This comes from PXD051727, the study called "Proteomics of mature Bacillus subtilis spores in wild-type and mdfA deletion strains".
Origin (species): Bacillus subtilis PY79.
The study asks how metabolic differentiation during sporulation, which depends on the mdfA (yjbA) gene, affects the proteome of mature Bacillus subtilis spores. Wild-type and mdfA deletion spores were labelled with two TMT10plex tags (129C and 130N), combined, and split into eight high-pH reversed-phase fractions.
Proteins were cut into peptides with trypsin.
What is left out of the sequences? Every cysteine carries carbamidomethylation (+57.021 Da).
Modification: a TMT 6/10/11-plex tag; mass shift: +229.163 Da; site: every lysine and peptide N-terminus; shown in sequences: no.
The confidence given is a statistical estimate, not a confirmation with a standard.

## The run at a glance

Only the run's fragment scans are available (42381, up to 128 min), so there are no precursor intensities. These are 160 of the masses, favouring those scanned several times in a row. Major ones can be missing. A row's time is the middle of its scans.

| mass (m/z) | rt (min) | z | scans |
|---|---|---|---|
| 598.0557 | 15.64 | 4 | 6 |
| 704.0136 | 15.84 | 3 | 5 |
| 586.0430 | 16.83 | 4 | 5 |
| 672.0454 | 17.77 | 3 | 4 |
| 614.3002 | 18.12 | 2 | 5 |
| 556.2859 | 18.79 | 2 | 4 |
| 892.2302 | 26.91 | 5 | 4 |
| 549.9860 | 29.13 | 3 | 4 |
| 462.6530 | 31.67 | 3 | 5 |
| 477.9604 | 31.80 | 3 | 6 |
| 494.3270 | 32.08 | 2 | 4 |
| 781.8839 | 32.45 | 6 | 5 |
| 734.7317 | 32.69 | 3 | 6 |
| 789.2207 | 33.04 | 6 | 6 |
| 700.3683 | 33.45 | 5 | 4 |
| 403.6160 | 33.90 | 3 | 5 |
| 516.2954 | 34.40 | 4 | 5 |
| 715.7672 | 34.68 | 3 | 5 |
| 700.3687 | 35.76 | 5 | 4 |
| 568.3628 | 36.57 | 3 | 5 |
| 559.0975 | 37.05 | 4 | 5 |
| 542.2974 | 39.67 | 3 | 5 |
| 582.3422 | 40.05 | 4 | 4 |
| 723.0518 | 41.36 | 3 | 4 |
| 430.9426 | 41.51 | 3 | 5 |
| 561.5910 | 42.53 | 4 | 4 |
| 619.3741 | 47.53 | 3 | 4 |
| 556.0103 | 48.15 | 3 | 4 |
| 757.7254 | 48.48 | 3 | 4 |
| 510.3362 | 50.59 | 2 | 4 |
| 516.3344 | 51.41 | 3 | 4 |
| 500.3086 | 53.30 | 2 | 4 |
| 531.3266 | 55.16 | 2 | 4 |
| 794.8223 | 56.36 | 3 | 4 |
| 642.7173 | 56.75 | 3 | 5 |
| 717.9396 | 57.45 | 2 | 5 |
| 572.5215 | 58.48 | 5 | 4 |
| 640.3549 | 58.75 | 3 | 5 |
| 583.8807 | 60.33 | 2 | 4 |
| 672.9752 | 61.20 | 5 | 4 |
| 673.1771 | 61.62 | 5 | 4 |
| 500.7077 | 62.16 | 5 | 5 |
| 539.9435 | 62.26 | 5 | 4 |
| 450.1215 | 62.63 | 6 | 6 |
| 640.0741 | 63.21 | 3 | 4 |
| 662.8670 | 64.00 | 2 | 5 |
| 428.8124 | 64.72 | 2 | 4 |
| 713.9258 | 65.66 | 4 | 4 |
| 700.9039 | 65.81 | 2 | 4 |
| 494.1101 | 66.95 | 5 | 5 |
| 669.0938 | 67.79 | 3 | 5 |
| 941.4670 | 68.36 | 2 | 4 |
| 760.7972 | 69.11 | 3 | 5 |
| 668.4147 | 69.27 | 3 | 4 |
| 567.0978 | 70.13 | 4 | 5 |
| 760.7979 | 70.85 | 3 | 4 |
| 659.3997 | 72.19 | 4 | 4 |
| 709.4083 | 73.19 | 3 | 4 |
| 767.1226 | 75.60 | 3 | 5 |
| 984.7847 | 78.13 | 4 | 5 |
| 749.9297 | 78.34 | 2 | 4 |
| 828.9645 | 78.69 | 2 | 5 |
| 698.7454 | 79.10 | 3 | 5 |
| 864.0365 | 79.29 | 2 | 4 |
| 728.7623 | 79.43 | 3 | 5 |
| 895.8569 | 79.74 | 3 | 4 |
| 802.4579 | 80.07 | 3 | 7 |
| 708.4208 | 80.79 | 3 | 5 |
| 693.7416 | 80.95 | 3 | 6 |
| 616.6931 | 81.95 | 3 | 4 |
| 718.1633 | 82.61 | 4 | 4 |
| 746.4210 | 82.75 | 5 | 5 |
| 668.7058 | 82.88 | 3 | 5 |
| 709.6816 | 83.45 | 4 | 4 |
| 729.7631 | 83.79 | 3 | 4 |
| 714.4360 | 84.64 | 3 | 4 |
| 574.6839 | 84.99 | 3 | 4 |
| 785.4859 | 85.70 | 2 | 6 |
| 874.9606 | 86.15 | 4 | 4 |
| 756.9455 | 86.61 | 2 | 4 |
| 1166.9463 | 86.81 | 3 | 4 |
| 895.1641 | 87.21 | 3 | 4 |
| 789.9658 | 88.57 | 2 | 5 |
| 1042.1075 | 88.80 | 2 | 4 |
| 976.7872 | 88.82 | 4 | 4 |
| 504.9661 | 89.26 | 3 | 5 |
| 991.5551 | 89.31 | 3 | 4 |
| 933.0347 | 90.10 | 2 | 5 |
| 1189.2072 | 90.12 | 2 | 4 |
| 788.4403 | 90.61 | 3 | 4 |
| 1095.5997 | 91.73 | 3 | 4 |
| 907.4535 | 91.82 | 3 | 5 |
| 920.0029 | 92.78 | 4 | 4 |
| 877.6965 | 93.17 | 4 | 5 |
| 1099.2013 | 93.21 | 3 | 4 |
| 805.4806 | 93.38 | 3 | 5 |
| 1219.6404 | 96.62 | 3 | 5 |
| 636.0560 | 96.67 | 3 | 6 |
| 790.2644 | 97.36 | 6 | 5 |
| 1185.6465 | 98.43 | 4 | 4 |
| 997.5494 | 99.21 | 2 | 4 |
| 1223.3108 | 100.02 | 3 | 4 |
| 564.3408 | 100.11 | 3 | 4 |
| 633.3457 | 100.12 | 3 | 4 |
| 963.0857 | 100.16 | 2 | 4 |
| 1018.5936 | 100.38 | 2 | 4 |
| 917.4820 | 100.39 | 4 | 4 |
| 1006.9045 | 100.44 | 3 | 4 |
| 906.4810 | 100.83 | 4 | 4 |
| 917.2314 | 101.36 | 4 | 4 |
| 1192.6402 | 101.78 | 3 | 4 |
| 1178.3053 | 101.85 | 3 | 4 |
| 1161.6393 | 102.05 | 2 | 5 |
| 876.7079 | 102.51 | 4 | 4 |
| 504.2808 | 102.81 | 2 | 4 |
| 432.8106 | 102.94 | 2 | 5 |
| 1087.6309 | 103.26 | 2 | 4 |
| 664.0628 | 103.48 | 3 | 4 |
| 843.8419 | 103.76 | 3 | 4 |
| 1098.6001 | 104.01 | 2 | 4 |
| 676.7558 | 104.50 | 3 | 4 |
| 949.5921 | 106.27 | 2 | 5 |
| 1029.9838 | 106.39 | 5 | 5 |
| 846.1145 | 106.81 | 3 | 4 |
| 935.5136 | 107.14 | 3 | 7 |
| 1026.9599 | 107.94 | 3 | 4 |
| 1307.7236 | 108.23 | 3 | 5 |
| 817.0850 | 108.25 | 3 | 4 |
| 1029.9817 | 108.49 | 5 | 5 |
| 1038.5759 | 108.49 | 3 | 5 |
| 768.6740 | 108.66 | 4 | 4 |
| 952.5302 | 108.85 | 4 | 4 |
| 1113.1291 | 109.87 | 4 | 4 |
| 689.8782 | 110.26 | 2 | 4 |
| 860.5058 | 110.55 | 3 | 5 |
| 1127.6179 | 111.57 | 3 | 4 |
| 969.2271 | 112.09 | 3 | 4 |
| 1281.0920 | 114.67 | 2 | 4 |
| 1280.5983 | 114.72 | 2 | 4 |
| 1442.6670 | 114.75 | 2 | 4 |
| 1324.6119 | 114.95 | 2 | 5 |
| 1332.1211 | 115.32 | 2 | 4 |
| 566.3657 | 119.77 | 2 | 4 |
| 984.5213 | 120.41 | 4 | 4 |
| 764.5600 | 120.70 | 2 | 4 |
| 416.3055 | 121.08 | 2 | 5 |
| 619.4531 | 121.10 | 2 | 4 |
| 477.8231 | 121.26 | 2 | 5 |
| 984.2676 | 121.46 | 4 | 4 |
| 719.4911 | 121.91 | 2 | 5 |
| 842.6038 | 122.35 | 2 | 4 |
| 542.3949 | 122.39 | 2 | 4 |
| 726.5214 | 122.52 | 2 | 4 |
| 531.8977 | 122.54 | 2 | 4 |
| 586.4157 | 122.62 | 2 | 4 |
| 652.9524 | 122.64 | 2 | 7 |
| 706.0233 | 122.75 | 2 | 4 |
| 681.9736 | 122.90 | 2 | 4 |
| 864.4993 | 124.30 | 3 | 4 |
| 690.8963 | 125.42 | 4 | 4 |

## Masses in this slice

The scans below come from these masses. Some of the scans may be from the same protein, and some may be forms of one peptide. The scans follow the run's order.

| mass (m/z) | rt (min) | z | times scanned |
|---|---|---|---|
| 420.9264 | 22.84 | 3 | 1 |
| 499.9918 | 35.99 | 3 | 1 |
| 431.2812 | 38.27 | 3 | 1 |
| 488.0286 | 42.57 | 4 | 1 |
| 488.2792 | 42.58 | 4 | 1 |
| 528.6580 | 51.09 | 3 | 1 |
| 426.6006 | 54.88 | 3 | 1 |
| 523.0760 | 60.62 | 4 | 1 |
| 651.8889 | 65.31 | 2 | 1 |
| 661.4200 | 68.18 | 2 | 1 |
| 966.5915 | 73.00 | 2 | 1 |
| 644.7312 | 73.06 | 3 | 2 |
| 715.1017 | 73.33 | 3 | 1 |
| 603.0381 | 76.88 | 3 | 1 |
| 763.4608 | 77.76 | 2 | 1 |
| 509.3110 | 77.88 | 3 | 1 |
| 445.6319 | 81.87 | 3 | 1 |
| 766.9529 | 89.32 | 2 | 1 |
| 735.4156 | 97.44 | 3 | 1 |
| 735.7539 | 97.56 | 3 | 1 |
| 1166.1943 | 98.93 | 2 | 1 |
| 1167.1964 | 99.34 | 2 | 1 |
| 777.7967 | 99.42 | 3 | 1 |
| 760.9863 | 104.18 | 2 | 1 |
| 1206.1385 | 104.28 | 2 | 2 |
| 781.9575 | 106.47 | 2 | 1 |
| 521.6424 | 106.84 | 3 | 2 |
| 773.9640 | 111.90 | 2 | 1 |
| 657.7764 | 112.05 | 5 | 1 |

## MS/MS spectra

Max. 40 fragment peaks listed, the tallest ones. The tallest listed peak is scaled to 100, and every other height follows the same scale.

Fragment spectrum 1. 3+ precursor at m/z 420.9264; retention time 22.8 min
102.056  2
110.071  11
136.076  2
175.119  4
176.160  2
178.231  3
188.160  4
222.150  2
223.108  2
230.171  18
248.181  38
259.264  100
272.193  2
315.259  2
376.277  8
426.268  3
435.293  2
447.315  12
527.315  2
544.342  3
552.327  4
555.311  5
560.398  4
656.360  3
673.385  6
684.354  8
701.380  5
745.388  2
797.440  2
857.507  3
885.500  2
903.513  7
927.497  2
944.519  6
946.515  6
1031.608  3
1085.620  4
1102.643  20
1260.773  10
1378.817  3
Explained peaks: imm E (102.056) | b2++ (222.150) | cleaved tag (230.171) | y3-NH3++ (272.193) | y1 (376.277) | b2-NH3 (426.268) | y2 (447.315) | a3 (544.342) | b3-NH3 (555.311) | y3 (560.398) | a4 (673.385) | b4-NH3 (684.354) | b4 (701.380) | b5-NH3 (797.440) | a6 (857.507) | b6 (885.500) | precursor (1260.773)
Putative peptide: GREELAK
Match probability: 99%
Not ruled out: none

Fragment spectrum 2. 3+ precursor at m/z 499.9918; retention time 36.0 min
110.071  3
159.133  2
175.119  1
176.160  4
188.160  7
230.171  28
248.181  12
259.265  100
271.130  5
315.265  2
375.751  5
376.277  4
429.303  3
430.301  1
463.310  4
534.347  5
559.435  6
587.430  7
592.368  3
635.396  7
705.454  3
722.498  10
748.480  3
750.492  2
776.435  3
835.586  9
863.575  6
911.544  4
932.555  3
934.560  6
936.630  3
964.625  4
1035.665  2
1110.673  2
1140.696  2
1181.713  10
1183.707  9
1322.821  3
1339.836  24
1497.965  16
Explained peaks: cleaved tag (230.171) | b2++ (375.751) | y1 (376.277) | y2 (463.310) | y3 (534.347) | a1 (559.435) | b1 (587.430) | y4 (635.396) | a2 (722.498) | y5 (748.480) | b2 (750.492) | a3 (835.586) | b3 (863.575) | y6 (911.544) | a4 (936.630) | b4 (964.625) | b5 (1035.665) | precursor (1497.965)
Putative peptide: KYLTASK
Match probability: 99%
Not ruled out: none

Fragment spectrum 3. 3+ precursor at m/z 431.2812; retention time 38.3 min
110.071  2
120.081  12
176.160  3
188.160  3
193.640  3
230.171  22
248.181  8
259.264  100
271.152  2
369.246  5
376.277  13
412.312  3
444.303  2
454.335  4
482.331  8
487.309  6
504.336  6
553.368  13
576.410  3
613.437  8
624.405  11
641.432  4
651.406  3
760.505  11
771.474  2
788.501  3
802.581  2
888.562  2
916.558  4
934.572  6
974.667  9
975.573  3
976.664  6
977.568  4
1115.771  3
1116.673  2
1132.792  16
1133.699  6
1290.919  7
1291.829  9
Explained peaks: imm F (120.081) | b1++ (193.640) | cleaved tag (230.171) | y1 (376.277) | b2-NH3 (482.331) | y2-NH3 (487.309) | y2 (504.336) | b3-NH3 (553.368) | a4 (613.437) | b4-NH3 (624.405) | b4 (641.432) | y3 (651.406) | a5 (760.505) | b5-NH3 (771.474) | b5 (788.501) | a6 (888.562) | b6 (916.558) | precursor (1291.829)
Putative peptide: RIAAFQK
Match probability: 99%
Not ruled out: none

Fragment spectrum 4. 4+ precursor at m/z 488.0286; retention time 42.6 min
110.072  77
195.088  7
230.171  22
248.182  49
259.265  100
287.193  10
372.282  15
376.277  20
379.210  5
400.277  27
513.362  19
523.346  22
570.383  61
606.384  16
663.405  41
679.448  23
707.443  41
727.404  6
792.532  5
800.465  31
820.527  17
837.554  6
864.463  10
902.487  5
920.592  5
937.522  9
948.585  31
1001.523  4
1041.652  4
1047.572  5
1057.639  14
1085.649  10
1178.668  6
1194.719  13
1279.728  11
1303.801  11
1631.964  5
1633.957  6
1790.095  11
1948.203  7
Explained peaks: imm H (110.072) | GH internal (195.088) | cleaved tag (230.171) | b1 (287.193) | a2 (372.282) | y1 (376.277) | HLQ internal (379.210) | b2 (400.277) | b3 (513.362) | y2 (523.346) | b4 (570.383) | y3-CH4SO (606.384) | y4-CH4SO (663.405) | a5 (679.448) | b5 (707.443) | y4 (727.404) | a6 (792.532) | y5-CH4SO (800.465) | b6 (820.527) | y5 (864.463) | a7 (920.592) | y6-CH4SO (937.522) | b7 (948.585) | y6 (1001.523) | b8 (1085.649) | y8-CH4SO (1178.668) | b10 (1279.728)
Putative peptide: GILGHLQHHGM(+15.99)FK
Match probability: 99%
Not ruled out: none

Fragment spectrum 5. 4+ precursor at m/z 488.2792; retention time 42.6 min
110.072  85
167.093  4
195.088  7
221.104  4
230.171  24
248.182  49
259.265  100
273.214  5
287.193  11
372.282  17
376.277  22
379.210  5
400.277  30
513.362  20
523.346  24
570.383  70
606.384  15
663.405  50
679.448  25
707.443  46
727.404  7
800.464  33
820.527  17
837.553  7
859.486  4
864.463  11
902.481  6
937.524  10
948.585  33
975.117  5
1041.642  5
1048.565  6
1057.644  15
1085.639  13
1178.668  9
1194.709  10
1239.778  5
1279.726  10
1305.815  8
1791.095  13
Explained peaks: imm H (110.072) | GH-CO internal (167.093) | GH internal (195.088) | cleaved tag (230.171) | b1 (287.193) | a2 (372.282) | y1 (376.277) | HLQ internal (379.210) | b2 (400.277) | b3 (513.362) | y2 (523.346) | b4 (570.383) | y3-CH4SO (606.384) | y4-CH4SO (663.405) | a5 (679.448) | b5 (707.443) | y4 (727.404) | y5-CH4SO (800.464) | b6 (820.527) | y5 (864.463) | y6-CH4SO (937.524) | b7 (948.585) | a8 (1057.644) | b8 (1085.639) | y8-CH4SO (1178.668) | b10 (1279.726)
Putative peptide: GILGHLQHHGM(+15.99)FK as its M+1 isotope
Match probability: 99%
Not ruled out: none

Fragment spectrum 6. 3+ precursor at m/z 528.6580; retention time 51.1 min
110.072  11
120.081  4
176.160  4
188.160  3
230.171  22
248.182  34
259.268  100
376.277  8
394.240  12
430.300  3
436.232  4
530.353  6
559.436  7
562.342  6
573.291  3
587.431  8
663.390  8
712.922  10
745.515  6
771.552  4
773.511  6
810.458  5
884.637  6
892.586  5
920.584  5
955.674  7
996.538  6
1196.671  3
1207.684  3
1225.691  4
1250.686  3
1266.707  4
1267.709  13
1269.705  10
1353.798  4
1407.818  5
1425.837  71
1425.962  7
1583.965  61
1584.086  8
Explained peaks: imm F (120.081) | cleaved tag (230.171) | y1 (376.277) | a1 (559.436) | y3 (562.342) | b1 (587.431) | y4 (663.390) | a2 (745.515) | b2 (773.511) | y5 (810.458) | a3 (892.586) | b3 (920.584) | y6 (996.538) | b6 (1207.684)
Putative peptide: KWFTGEK as its M+1 isotope
Match probability: 80%
Not ruled out: none

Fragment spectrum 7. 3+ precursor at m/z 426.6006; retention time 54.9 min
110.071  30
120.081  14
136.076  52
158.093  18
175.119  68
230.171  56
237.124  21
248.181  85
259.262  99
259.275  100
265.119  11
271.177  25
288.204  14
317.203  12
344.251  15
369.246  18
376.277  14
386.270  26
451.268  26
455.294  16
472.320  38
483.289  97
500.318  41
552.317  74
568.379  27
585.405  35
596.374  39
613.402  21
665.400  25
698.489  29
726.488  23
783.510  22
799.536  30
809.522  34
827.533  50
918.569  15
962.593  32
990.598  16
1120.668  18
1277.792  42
Explained peaks: imm Y (136.076) | y1-NH3 (158.093) | y1 (175.119) | cleaved tag (230.171) | TY-CO internal (237.124) | TY internal (265.119) | y2-NH3 (271.177) | y2 (288.204) | b1 (386.270) | y3 (451.268) | a2 (472.320) | b2-NH3 (483.289) | b2 (500.318) | y4 (552.317) | a3 (585.405) | b3-NH3 (596.374) | b3 (613.402) | y5 (665.400) | a4 (698.489) | b4 (726.488) | a5 (799.536) | b5-H2O (809.522) | b5 (827.533) | b6 (990.598) | precursor (1277.792)
Putative peptide: RNLLTYLR
Match probability: 99%
Not ruled out: none

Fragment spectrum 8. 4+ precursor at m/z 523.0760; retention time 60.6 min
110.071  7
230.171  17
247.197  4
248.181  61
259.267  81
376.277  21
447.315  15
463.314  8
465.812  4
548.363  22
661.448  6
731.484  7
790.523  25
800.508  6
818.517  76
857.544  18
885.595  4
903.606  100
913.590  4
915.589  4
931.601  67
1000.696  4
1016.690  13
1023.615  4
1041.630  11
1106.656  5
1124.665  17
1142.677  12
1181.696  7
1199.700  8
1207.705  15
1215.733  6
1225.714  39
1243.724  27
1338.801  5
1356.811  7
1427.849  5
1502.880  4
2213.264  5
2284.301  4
Explained peaks: cleaved tag (230.171) | y1 (376.277) | y2 (447.315) | y3 (548.363) | y4 (661.448) | b6 (857.544) | b8-H2O (1023.615) | b8 (1041.630) | b9-H2O (1124.665) | b9 (1142.677) | a10 (1215.733) | b10-H2O (1225.714) | b10 (1243.724) | b11-H2O (1338.801) | b11 (1356.811) | b12 (1427.849)
Putative peptide: RVSALTPSTTLAITAK as its M+1 isotope
Match probability: 99%
Not ruled out: none

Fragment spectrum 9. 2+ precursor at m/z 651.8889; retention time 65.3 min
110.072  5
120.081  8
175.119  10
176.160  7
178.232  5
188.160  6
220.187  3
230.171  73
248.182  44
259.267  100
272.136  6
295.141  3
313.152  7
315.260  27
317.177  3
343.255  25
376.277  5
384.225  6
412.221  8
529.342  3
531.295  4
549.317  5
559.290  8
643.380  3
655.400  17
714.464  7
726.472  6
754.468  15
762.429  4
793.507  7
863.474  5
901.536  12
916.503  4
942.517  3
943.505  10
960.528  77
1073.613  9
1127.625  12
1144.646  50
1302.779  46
Explained peaks: imm F (120.081) | y1 (175.119) | cleaved tag (230.171) | y2-NH3 (272.136) | PTN-H2O internal (295.141) | PTN internal (313.152) | a1 (315.260) | b1 (343.255) | PTNV internal (412.221) | y4 (549.317) | PTNVF internal (559.290) | precursor-NH3++ (643.380) | b4 (655.400) | a5 (726.472) | b5 (754.468) | y6 (762.429) | y7 (863.474) | b6 (901.536) | y8-H2O (942.517) | y8-NH3 (943.505) | y8 (960.528) | precursor (1302.779)
Putative peptide: LPTNVFINR
Match probability: 50%
Not ruled out: LPTNVFLNR [50%]
Mass alone cannot separate the I and L versions.

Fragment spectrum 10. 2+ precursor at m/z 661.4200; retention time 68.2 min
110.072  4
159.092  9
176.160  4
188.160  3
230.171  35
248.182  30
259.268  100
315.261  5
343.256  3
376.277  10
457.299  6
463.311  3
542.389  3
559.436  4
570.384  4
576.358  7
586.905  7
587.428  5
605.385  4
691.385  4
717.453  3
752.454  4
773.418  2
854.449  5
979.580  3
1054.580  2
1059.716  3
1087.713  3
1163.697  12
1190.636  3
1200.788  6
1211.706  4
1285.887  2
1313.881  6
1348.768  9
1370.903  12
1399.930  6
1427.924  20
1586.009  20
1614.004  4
Explained peaks: cleaved tag (230.171) | a1 (315.261) | b1 (343.256) | y1 (376.277) | b2 (457.299) | a3 (542.389) | b3 (570.384) | y3 (605.385) | b4 (717.453) | y4 (752.454) | y6 (979.580)
Putative peptide: LNLFTQK
Match probability: 90%
Not ruled out: none

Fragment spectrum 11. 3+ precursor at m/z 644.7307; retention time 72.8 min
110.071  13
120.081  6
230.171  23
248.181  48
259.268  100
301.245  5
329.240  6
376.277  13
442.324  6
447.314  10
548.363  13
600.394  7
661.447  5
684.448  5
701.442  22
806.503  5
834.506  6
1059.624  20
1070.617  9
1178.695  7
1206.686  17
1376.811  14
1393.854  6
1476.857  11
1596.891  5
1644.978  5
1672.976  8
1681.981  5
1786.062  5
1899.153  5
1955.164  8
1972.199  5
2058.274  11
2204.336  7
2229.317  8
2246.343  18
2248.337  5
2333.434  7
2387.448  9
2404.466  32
Explained peaks: cleaved tag (230.171) | a1 (301.245) | b1 (329.240) | y1 (376.277) | y2 (447.314) | y3 (548.363) | b4 (600.394) | y4 (661.447) | b5 (701.442)
Putative peptide: VSALTPSTTLAITAK
Match probability: 99%
Not ruled out: none

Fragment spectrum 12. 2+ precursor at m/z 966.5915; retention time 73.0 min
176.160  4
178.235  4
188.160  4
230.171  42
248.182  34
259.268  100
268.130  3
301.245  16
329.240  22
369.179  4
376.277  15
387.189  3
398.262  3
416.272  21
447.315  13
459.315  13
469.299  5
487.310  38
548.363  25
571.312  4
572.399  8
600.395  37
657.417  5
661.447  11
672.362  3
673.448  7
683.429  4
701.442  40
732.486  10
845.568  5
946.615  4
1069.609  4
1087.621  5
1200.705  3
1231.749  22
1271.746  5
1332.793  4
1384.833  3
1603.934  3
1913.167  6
Same neutral mass as scan 11, at another charge and at about the same time. Recurring here: scan 11's b1, b4, b5, y1, y2, y3 and y4.
Explained peaks: cleaved tag (230.171) | a1 (301.245) | b1 (329.240) | y1 (376.277) | TPST internal (387.189) | b2-H2O (398.262) | b2 (416.272) | y2 (447.315) | a3 (459.315) | b3-H2O (469.299) | b3 (487.310) | y3 (548.363) | PSTTLA internal (571.312) | a4 (572.399) | b4 (600.395) | y4 (661.447) | a5 (673.448) | b5-H2O (683.429) | b5 (701.442) | y5 (732.486) | y6 (845.568) | y7 (946.615) | b9-H2O (1069.609) | b9 (1087.621) | b10 (1200.705) | y10 (1231.749) | b11 (1271.746) | y11 (1332.793) | b12 (1384.833)
Putative peptide: VSALTPSTTLAITAK
Match probability: 99%
Not ruled out: none

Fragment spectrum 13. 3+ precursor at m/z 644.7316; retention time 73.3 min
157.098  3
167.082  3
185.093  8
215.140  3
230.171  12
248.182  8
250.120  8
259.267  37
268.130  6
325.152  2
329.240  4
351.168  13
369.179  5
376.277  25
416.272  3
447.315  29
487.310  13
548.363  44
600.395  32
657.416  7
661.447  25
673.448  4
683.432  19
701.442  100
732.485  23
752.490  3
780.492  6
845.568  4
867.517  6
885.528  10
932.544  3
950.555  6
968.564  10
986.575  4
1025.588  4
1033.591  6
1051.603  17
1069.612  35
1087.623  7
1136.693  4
The same precursor as scan 11. The peaks in common include scan 11's b1, b4, b5, y1, y2, y3 and y4.
Explained peaks: PS-CO internal (157.098) | PS-H2O internal (167.082) | PS internal (185.093) | LT internal (215.140) | cleaved tag (230.171) | b1 (329.240) | y1 (376.277) | b2 (416.272) | y2 (447.315) | b3 (487.310) | y3 (548.363) | b4 (600.395) | y4 (661.447) | a5 (673.448) | b5-H2O (683.432) | b5 (701.442) | y5 (732.485) | b6-H2O (780.492) | y6 (845.568) | b7-H2O (867.517) | b7 (885.528) | b8-H2O (968.564) | b8 (986.575) | b9-H2O (1069.612) | b9 (1087.623)
Putative peptide: VSALTPSTTLAITAK
Match probability: 99%
Not ruled out: none

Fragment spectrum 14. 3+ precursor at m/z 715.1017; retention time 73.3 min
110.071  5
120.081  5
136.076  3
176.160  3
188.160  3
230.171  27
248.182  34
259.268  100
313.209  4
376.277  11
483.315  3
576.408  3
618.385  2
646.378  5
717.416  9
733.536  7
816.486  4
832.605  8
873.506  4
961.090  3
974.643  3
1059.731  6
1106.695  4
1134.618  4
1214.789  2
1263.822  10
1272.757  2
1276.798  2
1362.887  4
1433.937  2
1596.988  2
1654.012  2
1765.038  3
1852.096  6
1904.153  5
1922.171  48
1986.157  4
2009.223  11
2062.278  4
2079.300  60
Explained peaks: imm F (120.081) | imm Y (136.076) | cleaved tag (230.171) | y1 (376.277) | b3-CH4SO (483.315) | b4-CH4SO (646.378) | b5-CH4SO (717.416) | y2 (733.536) | b6-CH4SO (816.486) | y3 (832.605) | b7-CH4SO (873.506) | y5 (1059.731) | b9-CH4SO (1134.618) | y7 (1263.822) | y8 (1362.887) | y9 (1433.937) | y10 (1596.988) | y11 (1654.012)
Putative peptide: M(+15.99)LGYAVGFNIVKK
Match probability: 90%
Not ruled out: none

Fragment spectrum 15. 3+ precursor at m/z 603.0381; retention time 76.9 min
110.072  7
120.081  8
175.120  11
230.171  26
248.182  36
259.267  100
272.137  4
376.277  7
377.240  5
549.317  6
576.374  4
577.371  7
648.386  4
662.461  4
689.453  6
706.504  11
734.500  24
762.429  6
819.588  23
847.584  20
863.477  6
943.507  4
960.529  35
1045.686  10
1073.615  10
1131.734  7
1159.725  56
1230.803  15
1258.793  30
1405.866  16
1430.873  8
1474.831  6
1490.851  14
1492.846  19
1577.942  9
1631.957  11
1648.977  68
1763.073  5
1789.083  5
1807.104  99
Explained peaks: imm F (120.081) | y1 (175.120) | cleaved tag (230.171) | y2-NH3 (272.137) | b1 (377.240) | y4 (549.317) | y5 (648.386) | a2 (706.504) | b2 (734.500) | y6 (762.429) | a3 (819.588) | b3 (847.584) | y7 (863.477) | y8-NH3 (943.507) | y8 (960.529) | b5 (1045.686) | y9 (1073.615) | a6 (1131.734) | b6 (1159.725) | a7 (1230.803) | b7 (1258.793) | b8 (1405.866) | y10 (1430.873) | precursor (1807.104)
Putative peptide: FKLPTNVFINR
Match probability: 50%
Not ruled out: FKLPTNVFLNR [50%]
Mass alone cannot separate the I and L versions.

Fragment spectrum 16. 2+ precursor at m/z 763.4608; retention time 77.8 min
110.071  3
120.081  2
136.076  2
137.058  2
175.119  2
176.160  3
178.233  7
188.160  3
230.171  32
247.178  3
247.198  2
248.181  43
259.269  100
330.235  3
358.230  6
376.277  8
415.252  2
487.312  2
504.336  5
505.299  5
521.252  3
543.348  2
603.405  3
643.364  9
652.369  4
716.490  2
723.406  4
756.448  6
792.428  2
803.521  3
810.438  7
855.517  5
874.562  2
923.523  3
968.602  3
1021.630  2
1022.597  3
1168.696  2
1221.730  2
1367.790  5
Explained peaks: imm F (120.081) | cleaved tag (230.171) | a1 (330.235) | b1 (358.230) | y1 (376.277) | y2-NH3 (487.312) | y2 (504.336) | b2 (505.299) | y3 (603.405) | b3 (652.369) | y4 (716.490) | b4 (723.406) | b5-H2O (792.428) | y5 (803.521) | b5 (810.438) | y6 (874.562) | b6 (923.523) | y7 (1021.630) | b7 (1022.597) | y8 (1168.696)
Putative peptide: QFFASLVQK
Match probability: 99%
Not ruled out: none

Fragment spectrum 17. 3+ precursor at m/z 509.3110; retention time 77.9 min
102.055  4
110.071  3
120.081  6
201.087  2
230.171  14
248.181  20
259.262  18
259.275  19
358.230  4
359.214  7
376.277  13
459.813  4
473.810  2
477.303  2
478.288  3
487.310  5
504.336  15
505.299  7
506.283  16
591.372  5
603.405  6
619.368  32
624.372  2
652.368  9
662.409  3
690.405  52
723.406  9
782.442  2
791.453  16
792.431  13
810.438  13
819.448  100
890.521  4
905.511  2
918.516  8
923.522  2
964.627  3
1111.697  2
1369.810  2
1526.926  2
The same neutral mass as scan 16, in a different charge state and at about the same time. Recurring here: that scan's b2, b3, b4, b5, b6, y1, y2 and y3.
Explained peaks: imm F (120.081) | cleaved tag (230.171) | b1 (358.230) | y1 (376.277) | a2 (477.303) | y2-NH3 (487.310) | y2 (504.336) | b2 (505.299) | y3 (603.405) | a3 (624.372) | b3 (652.368) | b4 (723.406) | a5 (782.442) | b5-H2O (792.431) | b5 (810.438) | b6-H2O (905.511) | b6 (923.522)
Putative peptide: QFFASLVQK
Match probability: 99%
Not ruled out: none

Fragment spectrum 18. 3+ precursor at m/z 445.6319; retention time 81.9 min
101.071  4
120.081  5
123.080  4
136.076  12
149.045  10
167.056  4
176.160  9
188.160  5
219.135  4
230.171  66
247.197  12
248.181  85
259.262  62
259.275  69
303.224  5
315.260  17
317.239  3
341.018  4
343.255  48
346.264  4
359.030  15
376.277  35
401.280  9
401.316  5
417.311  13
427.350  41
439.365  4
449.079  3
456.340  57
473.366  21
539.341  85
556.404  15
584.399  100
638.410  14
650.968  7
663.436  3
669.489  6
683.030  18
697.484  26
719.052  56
Explained peaks: imm Q (101.071) | imm Y (136.076) | cleaved tag (230.171) | a1 (315.260) | b1 (343.255) | y1 (376.277) | b2 (456.340) | y2 (539.341) | a3 (556.404) | b3 (584.399) | y3 (638.410) | a4 (669.489) | b4 (697.484)
Putative peptide: LLQLVYK
Match probability: 99%
Not ruled out: none

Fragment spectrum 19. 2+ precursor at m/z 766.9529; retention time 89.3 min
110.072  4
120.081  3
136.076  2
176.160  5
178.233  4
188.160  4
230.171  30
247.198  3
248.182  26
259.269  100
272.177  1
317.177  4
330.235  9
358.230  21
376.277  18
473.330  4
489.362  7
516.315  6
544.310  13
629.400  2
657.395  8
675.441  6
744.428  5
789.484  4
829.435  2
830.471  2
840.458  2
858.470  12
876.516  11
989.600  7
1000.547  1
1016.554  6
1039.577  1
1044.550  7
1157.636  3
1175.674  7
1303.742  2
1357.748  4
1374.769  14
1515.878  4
Explained peaks: cleaved tag (230.171) | a1 (330.235) | b1 (358.230) | y1 (376.277) | y2 (489.362) | a2 (516.315) | b2 (544.310) | a3 (629.400) | b3 (657.395) | y3 (675.441) | b4 (744.428) | y4 (789.484) | a5 (830.471) | b5-H2O (840.458) | b5 (858.470) | y5 (876.516) | y6 (989.600) | a6 (1016.554) | b6 (1044.550) | b7 (1157.636) | y7 (1175.674)
Putative peptide: QWLSNWLK
Match probability: 99%
Not ruled out: none

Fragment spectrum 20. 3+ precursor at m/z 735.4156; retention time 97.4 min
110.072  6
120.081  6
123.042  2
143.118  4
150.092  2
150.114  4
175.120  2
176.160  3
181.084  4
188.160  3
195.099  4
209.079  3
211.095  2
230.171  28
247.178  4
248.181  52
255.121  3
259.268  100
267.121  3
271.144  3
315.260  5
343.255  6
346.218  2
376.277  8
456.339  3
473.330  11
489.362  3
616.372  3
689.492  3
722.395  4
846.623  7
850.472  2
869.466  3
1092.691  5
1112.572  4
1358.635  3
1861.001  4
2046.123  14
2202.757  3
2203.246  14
Explained peaks: imm F (120.081) | cleaved tag (230.171) | a1 (315.260) | b1 (343.255) | y1 (376.277) | b2 (456.339) | y2 (489.362) | b3 (616.372) | y3 (846.623) | b5 (850.472) | y5 (1092.691) | b7 (1112.572) | b9 (1358.635)
Putative peptide: LLCFSFDMDKLK
Match probability: 99%
Not ruled out: none

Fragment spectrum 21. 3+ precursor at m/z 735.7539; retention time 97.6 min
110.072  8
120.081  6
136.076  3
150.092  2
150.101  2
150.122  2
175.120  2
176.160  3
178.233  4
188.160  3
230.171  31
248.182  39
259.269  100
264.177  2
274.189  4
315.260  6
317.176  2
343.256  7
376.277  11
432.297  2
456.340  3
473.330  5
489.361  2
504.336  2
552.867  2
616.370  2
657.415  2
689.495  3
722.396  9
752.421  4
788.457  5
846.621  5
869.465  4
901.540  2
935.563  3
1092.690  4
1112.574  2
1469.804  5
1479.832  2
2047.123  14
Explained peaks: imm F (120.081) | cleaved tag (230.171) | a1 (315.260) | b1 (343.256) | y1 (376.277) | b2 (456.340) | y2 (489.361) | b3 (616.370) | y3 (846.621) | y5 (1092.690) | b7 (1112.574)
Putative peptide: LLCFSFDMDKLK as its M+1 isotope
Match probability: 95%
Not ruled out: none

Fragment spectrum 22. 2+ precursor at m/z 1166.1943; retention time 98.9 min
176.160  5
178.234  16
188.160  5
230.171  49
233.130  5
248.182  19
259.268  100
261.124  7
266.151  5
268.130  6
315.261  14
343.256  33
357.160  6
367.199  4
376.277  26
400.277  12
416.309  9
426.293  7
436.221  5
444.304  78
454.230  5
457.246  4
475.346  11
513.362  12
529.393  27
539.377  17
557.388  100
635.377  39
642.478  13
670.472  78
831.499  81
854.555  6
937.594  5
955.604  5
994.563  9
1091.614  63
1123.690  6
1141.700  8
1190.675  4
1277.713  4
Explained peaks: cleaved tag (230.171) | PY-CO internal (233.130) | PY internal (261.124) | a1 (315.261) | b1 (343.256) | PVC internal (357.160) | y1 (376.277) | a2 (416.309) | b2-H2O (426.293) | b2 (444.304) | VPYP internal (457.246) | y2 (475.346) | a3 (529.393) | b3-H2O (539.377) | b3 (557.388) | y3 (635.377) | a4 (642.478) | b4 (670.472) | y5 (831.499) | b6 (854.555) | b7-H2O (937.594) | b7 (955.604) | y6 (994.563) | y7 (1091.614) | b9-H2O (1123.690) | b9 (1141.700) | y8 (1190.675) | y9 (1277.713)
Putative peptide: LTLLPSTVSVPYPVCVK
Match probability: 99%
Not ruled out: none

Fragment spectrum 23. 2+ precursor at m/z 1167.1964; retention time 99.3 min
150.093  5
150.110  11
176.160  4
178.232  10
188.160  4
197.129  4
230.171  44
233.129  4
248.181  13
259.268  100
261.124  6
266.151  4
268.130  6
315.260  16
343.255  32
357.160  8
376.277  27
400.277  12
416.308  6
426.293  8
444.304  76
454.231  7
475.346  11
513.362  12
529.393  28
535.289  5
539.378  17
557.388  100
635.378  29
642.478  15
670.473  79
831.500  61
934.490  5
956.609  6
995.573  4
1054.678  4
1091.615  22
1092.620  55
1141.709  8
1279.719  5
Explained peaks: VP internal (197.129) | cleaved tag (230.171) | PY-CO internal (233.129) | PY internal (261.124) | a1 (315.260) | b1 (343.255) | PVC internal (357.160) | y1 (376.277) | a2 (416.308) | b2-H2O (426.293) | b2 (444.304) | y2 (475.346) | a3 (529.393) | b3-H2O (539.378) | b3 (557.388) | y3 (635.378) | a4 (642.478) | b4 (670.473) | y5 (831.500) | b8 (1054.678) | y7 (1091.615) | y7 M+1 (1092.620) | b9 (1141.709)
Putative peptide: LTLLPSTVSVPYPVCVK as its M+2 isotope
Match probability: 99%
Not ruled out: none

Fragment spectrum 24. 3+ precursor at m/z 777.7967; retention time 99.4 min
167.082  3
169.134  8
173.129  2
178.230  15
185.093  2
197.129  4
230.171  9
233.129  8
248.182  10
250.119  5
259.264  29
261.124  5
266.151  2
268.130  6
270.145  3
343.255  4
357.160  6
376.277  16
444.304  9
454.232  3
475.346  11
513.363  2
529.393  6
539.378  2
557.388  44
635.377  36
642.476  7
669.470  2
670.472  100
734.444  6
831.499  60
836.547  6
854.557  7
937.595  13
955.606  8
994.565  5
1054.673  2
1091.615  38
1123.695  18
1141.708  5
The same neutral mass as scan 22, in a different charge state and at about the same time. The peaks in common include that scan's b7, b9, y1, y2, y3, y5, y6 and y7.
Explained peaks: PS-H2O internal (167.082) | VP-CO internal (169.134) | PS internal (185.093) | VP internal (197.129) | cleaved tag (230.171) | PY-CO internal (233.129) | PY internal (261.124) | b1 (343.255) | PVC internal (357.160) | y1 (376.277) | b2 (444.304) | y2 (475.346) | a3 (529.393) | b3-H2O (539.378) | b3 (557.388) | y3 (635.377) | a4 (642.476) | b4 (670.472) | y4 (734.444) | y5 (831.499) | b6-H2O (836.547) | b6 (854.557) | b7-H2O (937.595) | b7 (955.606) | y6 (994.565) | b8 (1054.673) | y7 (1091.615) | b9-H2O (1123.695) | b9 (1141.708)
Putative peptide: LTLLPSTVSVPYPVCVK
Match probability: 99%
Not ruled out: none

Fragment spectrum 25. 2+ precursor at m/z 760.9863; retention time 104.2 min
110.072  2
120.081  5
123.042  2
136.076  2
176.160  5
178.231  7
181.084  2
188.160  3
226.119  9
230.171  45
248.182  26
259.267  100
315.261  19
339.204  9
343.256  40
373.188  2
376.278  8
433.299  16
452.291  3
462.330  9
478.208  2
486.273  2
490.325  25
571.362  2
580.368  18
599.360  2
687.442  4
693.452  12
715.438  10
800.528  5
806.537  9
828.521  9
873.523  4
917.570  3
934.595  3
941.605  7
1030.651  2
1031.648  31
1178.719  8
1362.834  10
Explained peaks: imm F (120.081) | PQ internal (226.119) | cleaved tag (230.171) | a1 (315.261) | PQL internal (339.204) | b1 (343.256) | FPQ internal (373.188) | y1 (376.278) | y2 (433.299) | PQLL internal (452.291) | a2 (462.330) | FPQL internal (486.273) | b2 (490.325) | y3 (580.368) | PQLLF internal (599.360) | a4 (687.442) | y4 (693.452) | b4 (715.438) | a5 (800.528) | y5 (806.537) | b5 (828.521) | y6-NH3 (917.570) | y6 (934.595) | b6 (941.605) | y7 (1031.648) | y8 (1178.719)
Putative peptide: LFPQLLFGK
Match probability: 99%
Not ruled out: none

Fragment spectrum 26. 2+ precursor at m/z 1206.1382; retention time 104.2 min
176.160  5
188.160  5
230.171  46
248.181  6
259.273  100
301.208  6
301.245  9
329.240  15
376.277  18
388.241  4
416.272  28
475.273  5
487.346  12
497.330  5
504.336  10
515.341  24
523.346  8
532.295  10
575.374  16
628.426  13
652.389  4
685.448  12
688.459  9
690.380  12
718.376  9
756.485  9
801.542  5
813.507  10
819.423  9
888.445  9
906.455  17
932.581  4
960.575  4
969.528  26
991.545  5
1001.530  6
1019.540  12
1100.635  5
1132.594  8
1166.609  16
Explained peaks: cleaved tag (230.171) | b1 (301.208) | y1 (376.277) | b2 (388.241) | b3 (475.273) | y2 (523.346) | b4 (532.295) | y3 (652.389) | a5 (690.380) | b5 (718.376) | b6 (819.423) | b7-H2O (888.445) | b7 (906.455) | y6 (969.528) | a8 (991.545) | b8-H2O (1001.530) | b8 (1019.540) | y7 (1132.594) | b9 (1166.609)
Putative peptide: ASSGWTSIFIYPGYEFK
Match probability: 99%
Not ruled out: none

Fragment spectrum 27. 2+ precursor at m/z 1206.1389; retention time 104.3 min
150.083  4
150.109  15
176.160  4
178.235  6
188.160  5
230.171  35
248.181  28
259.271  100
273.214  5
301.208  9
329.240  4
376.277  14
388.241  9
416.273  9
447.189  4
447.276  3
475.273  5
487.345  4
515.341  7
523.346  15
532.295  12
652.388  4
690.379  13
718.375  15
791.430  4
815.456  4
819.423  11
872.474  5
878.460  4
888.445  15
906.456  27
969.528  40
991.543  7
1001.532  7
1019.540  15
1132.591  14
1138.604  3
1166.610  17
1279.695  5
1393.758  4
The same precursor as scan 26 and at about the same time. The peaks in common include that scan's b7, b8, b9, y1, y2, y3, y6 and y7.
Explained peaks: cleaved tag (230.171) | a1 (273.214) | b1 (301.208) | y1 (376.277) | b2 (388.241) | PGYE internal (447.189) | a3 (447.276) | b3 (475.273) | y2 (523.346) | b4 (532.295) | y3 (652.388) | a5 (690.379) | b5 (718.375) | a6 (791.430) | y4 (815.456) | b6 (819.423) | y5 (872.474) | a7 (878.460) | b7-H2O (888.445) | b7 (906.456) | y6 (969.528) | a8 (991.543) | b8-H2O (1001.532) | b8 (1019.540) | y7 (1132.591) | b9 (1166.610) | b10 (1279.695)
Putative peptide: ASSGWTSIFIYPGYEFK
Match probability: 99%
Not ruled out: none

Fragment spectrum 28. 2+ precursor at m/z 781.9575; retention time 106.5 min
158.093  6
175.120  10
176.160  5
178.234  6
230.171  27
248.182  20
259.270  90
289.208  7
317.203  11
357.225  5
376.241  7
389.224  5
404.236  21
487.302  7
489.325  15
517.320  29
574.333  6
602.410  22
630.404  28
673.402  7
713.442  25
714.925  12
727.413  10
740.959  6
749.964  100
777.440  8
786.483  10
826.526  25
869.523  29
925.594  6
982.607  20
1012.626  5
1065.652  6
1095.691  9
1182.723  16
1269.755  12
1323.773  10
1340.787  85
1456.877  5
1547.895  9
Explained peaks: y1-NH3 (158.093) | y1 (175.120) | cleaved tag (230.171) | a1 (289.208) | b1 (317.203) | a2 (376.241) | b2 (404.236) | y5 (487.302) | a3 (489.325) | b3 (517.320) | y6 (574.333) | a4 (602.410) | b4 (630.404) | y7 (673.402) | b5-CH4SO (713.442) | precursor-CH4SO++ (749.964) | b5 (777.440) | y8 (786.483) | b6-CH4SO (826.526) | y9-CH4SO (869.523) | b7-CH4SO (925.594) | y10-CH4SO (982.607) | b8-CH4SO (1012.626) | y11-CH4SO (1095.691) | y12-CH4SO (1182.723)
Putative peptide: SSLIM(+15.99)LVSALAGR
Match probability: 99%
Not ruled out: none

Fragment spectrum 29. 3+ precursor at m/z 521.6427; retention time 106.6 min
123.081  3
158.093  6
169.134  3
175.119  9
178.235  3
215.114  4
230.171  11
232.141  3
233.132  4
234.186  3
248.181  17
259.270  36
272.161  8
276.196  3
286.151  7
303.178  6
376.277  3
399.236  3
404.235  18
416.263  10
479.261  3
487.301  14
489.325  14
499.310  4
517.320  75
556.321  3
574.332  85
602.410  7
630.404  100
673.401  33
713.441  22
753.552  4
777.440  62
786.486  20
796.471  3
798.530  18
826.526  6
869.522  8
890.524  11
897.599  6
The same neutral mass as scan 28, in a different charge state and at about the same time. Shared peaks include scan 28's b3, b4, b5, y1, y5, y6, y7 and y8.
Explained peaks: y1-NH3 (158.093) | y1 (175.119) | y2-NH3 (215.114) | cleaved tag (230.171) | y2 (232.141) | SAL internal (272.161) | y3-NH3 (286.151) | y3 (303.178) | y4-NH3 (399.236) | b2 (404.235) | y4 (416.263) | y5 (487.301) | a3 (489.325) | b3-H2O (499.310) | b3 (517.320) | y6-H2O (556.321) | y6 (574.332) | a4 (602.410) | b4 (630.404) | y7 (673.401) | b5-CH4SO (713.441) | b5 (777.440) | y8 (786.486) | b6-CH4SO (826.526) | y9-CH4SO (869.522) | b6 (890.524)
Putative peptide: SSLIM(+15.99)LVSALAGR
Match probability: 99%
Not ruled out: none

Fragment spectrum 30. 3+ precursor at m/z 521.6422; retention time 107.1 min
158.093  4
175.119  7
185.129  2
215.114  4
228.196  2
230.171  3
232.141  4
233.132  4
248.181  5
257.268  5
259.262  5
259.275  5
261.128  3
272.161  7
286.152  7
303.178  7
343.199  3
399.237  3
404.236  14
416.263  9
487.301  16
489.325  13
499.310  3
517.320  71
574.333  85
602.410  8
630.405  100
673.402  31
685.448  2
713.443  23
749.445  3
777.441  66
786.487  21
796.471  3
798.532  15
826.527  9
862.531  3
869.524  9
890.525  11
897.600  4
Same precursor as scan 29. Recurring here: that scan's y1, y2, y3, y4, y5, y6, y7 and y8.
Explained peaks: y1-NH3 (158.093) | y1 (175.119) | AL internal (185.129) | y2-NH3 (215.114) | cleaved tag (230.171) | y2 (232.141) | IM(+15.99)-CO internal (233.132) | IM(+15.99) internal (261.128) | SAL internal (272.161) | y3-NH3 (286.152) | y3 (303.178) | SALA internal (343.199) | y4-NH3 (399.237) | b2 (404.236) | y4 (416.263) | y5 (487.301) | a3 (489.325) | b3-H2O (499.310) | b3 (517.320) | y6 (574.333) | a4 (602.410) | b4 (630.405) | y7 (673.402) | b5-CH4SO (713.443) | a5 (749.445) | b5 (777.441) | y8 (786.487) | b6-CH4SO (826.527) | a6 (862.531) | y9-CH4SO (869.524) | b6 (890.525)
Putative peptide: SSLIM(+15.99)LVSALAGR
Match probability: 99%
Not ruled out: none

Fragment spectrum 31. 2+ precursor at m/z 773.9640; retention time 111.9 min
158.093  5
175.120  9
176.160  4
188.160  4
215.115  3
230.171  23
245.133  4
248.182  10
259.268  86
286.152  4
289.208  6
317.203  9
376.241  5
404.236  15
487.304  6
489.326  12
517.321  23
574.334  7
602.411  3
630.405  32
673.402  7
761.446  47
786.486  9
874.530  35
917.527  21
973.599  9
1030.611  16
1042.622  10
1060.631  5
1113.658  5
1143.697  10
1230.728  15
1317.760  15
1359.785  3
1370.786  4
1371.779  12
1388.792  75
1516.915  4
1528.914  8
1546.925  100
Against scan 28, the neutral mass is about 15.99 Da lighter. Recurring here: scan 28's b2, b3, b4, y1, y5, y6, y7 and y8. Shifted by that mass: scan 28's b5 to 761.446.
Explained peaks: y1-NH3 (158.093) | y1 (175.120) | y2-NH3 (215.115) | cleaved tag (230.171) | IM internal (245.133) | y3-NH3 (286.152) | a1 (289.208) | b1 (317.203) | a2 (376.241) | b2 (404.236) | y5 (487.304) | a3 (489.326) | b3 (517.321) | y6 (574.334) | a4 (602.411) | b4 (630.405) | y7 (673.402) | b5 (761.446) | y8 (786.486) | b6 (874.530) | y9 (917.527) | b7 (973.599) | y10 (1030.611) | b8-H2O (1042.622) | b8 (1060.631) | b9-H2O (1113.658) | y11 (1143.697) | y12 (1230.728) | precursor (1546.925)
Putative peptide: SSLIMLVSALAGR
Match probability: 99%
Not ruled out: none

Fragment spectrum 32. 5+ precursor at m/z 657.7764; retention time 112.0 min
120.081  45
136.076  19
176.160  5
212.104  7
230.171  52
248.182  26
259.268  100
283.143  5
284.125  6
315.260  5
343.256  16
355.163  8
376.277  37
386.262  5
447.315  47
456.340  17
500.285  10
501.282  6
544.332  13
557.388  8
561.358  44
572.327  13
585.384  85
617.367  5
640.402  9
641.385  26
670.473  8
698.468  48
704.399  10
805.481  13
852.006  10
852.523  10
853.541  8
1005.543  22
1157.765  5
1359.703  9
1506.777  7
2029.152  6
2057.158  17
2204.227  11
Explained peaks: imm F (120.081) | imm Y (136.076) | PN internal (212.104) | cleaved tag (230.171) | PNA internal (283.143) | PEG internal (284.125) | a1 (315.260) | b1 (343.256) | PEGA internal (355.163) | y1 (376.277) | y2 (447.315) | b2 (456.340) | y3-NH3 (544.332) | a3 (557.388) | y3 (561.358) | b3 (585.384) | CVK internal (617.367) | y4-H2O (640.402) | y4-NH3 (641.385) | a4 (670.473) | b4 (698.468) | SCVK internal (704.399) | y5 (805.481) | b11++ (852.006) | a15 (2029.152) | b15 (2057.158) | b16 (2204.227)
Putative peptide: LIEIPGFSCVKPEGAFYLFPNAK
Match probability: 90%
Not ruled out: none

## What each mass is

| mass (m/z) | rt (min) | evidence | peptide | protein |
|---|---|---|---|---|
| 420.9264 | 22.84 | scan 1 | GREELAK | ampS |
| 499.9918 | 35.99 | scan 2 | KYLTASK | yjaZ |
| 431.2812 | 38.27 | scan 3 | RIAAFQK | ampS |
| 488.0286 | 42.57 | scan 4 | GILGHLQHHGM(+15.99)FK | yjaZ |
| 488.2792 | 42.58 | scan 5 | GILGHLQHHGM(+15.99)FK as its M+1 isotope | yjaZ |
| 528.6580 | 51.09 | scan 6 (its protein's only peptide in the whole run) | KWFTGEK as its M+1 isotope (uncertain) | artP, if the peptide is right (rests on one peptide) |
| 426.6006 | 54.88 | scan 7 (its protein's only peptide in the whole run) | RNLLTYLR | rpsO (rests on one peptide) |
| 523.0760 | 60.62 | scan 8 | RVSALTPSTTLAITAK as its M+1 isotope | aspB |
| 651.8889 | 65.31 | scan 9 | LPTNVFINR (I or L uncertain) | yobN |
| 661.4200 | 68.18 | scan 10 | LNLFTQK | mtnE |
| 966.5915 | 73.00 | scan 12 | VSALTPSTTLAITAK | aspB |
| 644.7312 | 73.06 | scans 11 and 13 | VSALTPSTTLAITAK | aspB |
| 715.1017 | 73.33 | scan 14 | M(+15.99)LGYAVGFNIVKK | yjaZ |
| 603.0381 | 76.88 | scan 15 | FKLPTNVFINR (I or L uncertain) | yobN |
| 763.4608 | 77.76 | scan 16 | QFFASLVQK | mtnE |
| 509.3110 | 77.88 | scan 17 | QFFASLVQK | mtnE |
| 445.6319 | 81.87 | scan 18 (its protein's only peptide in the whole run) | LLQLVYK | cssR (rests on one peptide) |
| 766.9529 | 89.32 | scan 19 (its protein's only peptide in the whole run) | QWLSNWLK | skfE (rests on one peptide) |
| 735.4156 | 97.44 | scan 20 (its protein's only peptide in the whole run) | LLCFSFDMDKLK | ywtE (rests on one peptide) |
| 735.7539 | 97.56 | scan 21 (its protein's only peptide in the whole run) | LLCFSFDMDKLK as its M+1 isotope | ywtE (rests on one peptide) |
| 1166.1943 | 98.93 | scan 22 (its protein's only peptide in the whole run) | LTLLPSTVSVPYPVCVK | pgl (rests on one peptide) |
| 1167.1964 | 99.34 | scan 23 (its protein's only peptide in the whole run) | LTLLPSTVSVPYPVCVK as its M+2 isotope | pgl (rests on one peptide) |
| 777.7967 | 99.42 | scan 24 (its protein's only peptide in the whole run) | LTLLPSTVSVPYPVCVK | pgl (rests on one peptide) |
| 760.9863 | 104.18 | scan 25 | LFPQLLFGK | yjaZ |
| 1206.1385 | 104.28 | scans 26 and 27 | ASSGWTSIFIYPGYEFK | queA |
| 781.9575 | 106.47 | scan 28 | SSLIM(+15.99)LVSALAGR | queA |
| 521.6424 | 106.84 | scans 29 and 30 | SSLIM(+15.99)LVSALAGR | queA |
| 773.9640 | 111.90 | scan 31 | SSLIMLVSALAGR | queA |
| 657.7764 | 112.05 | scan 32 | LIEIPGFSCVKPEGAFYLFPNAK | aspB |

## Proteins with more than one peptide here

- Scans 1 and 3: 2 peptides of Aminopeptidase AmpS (ampS, P39762). These scans cover residues 87-93 and 116-122 of its 410 residues.
- Scans 2, 4, 5, 14 and 25: 4 peptides of Uncharacterized protein YjaZ (yjaZ, O31596). These scans cover residues 37-49, 210-218 and 224-242 of its 261 residues.
- Scans 8, 11, 12, 13 and 32: 3 peptides of Aspartate aminotransferase (aspB, P53001). These scans cover residues 6-21 and 307-329 of its 393 residues.
- Scans 9 and 15: 2 peptides of Putative L-amino-acid oxidase YobN (yobN, O34363). These scans cover residues 96-106 of its 478 residues.
- Scans 10, 16 and 17: 2 peptides of L-glutamine--4-(methylsulfanyl)-2-oxobutanoate aminotransferase (mtnE, O31665). These scans cover residues 15-23 and 386-392 of its 398 residues.
- Scans 26, 27, 28, 29, 30 and 31: 2 peptides of S-adenosylmethionine:tRNA ribosyltransferase-isomerase (queA, O32054). These scans cover residues 273-289 and 303-315 of its 342 residues.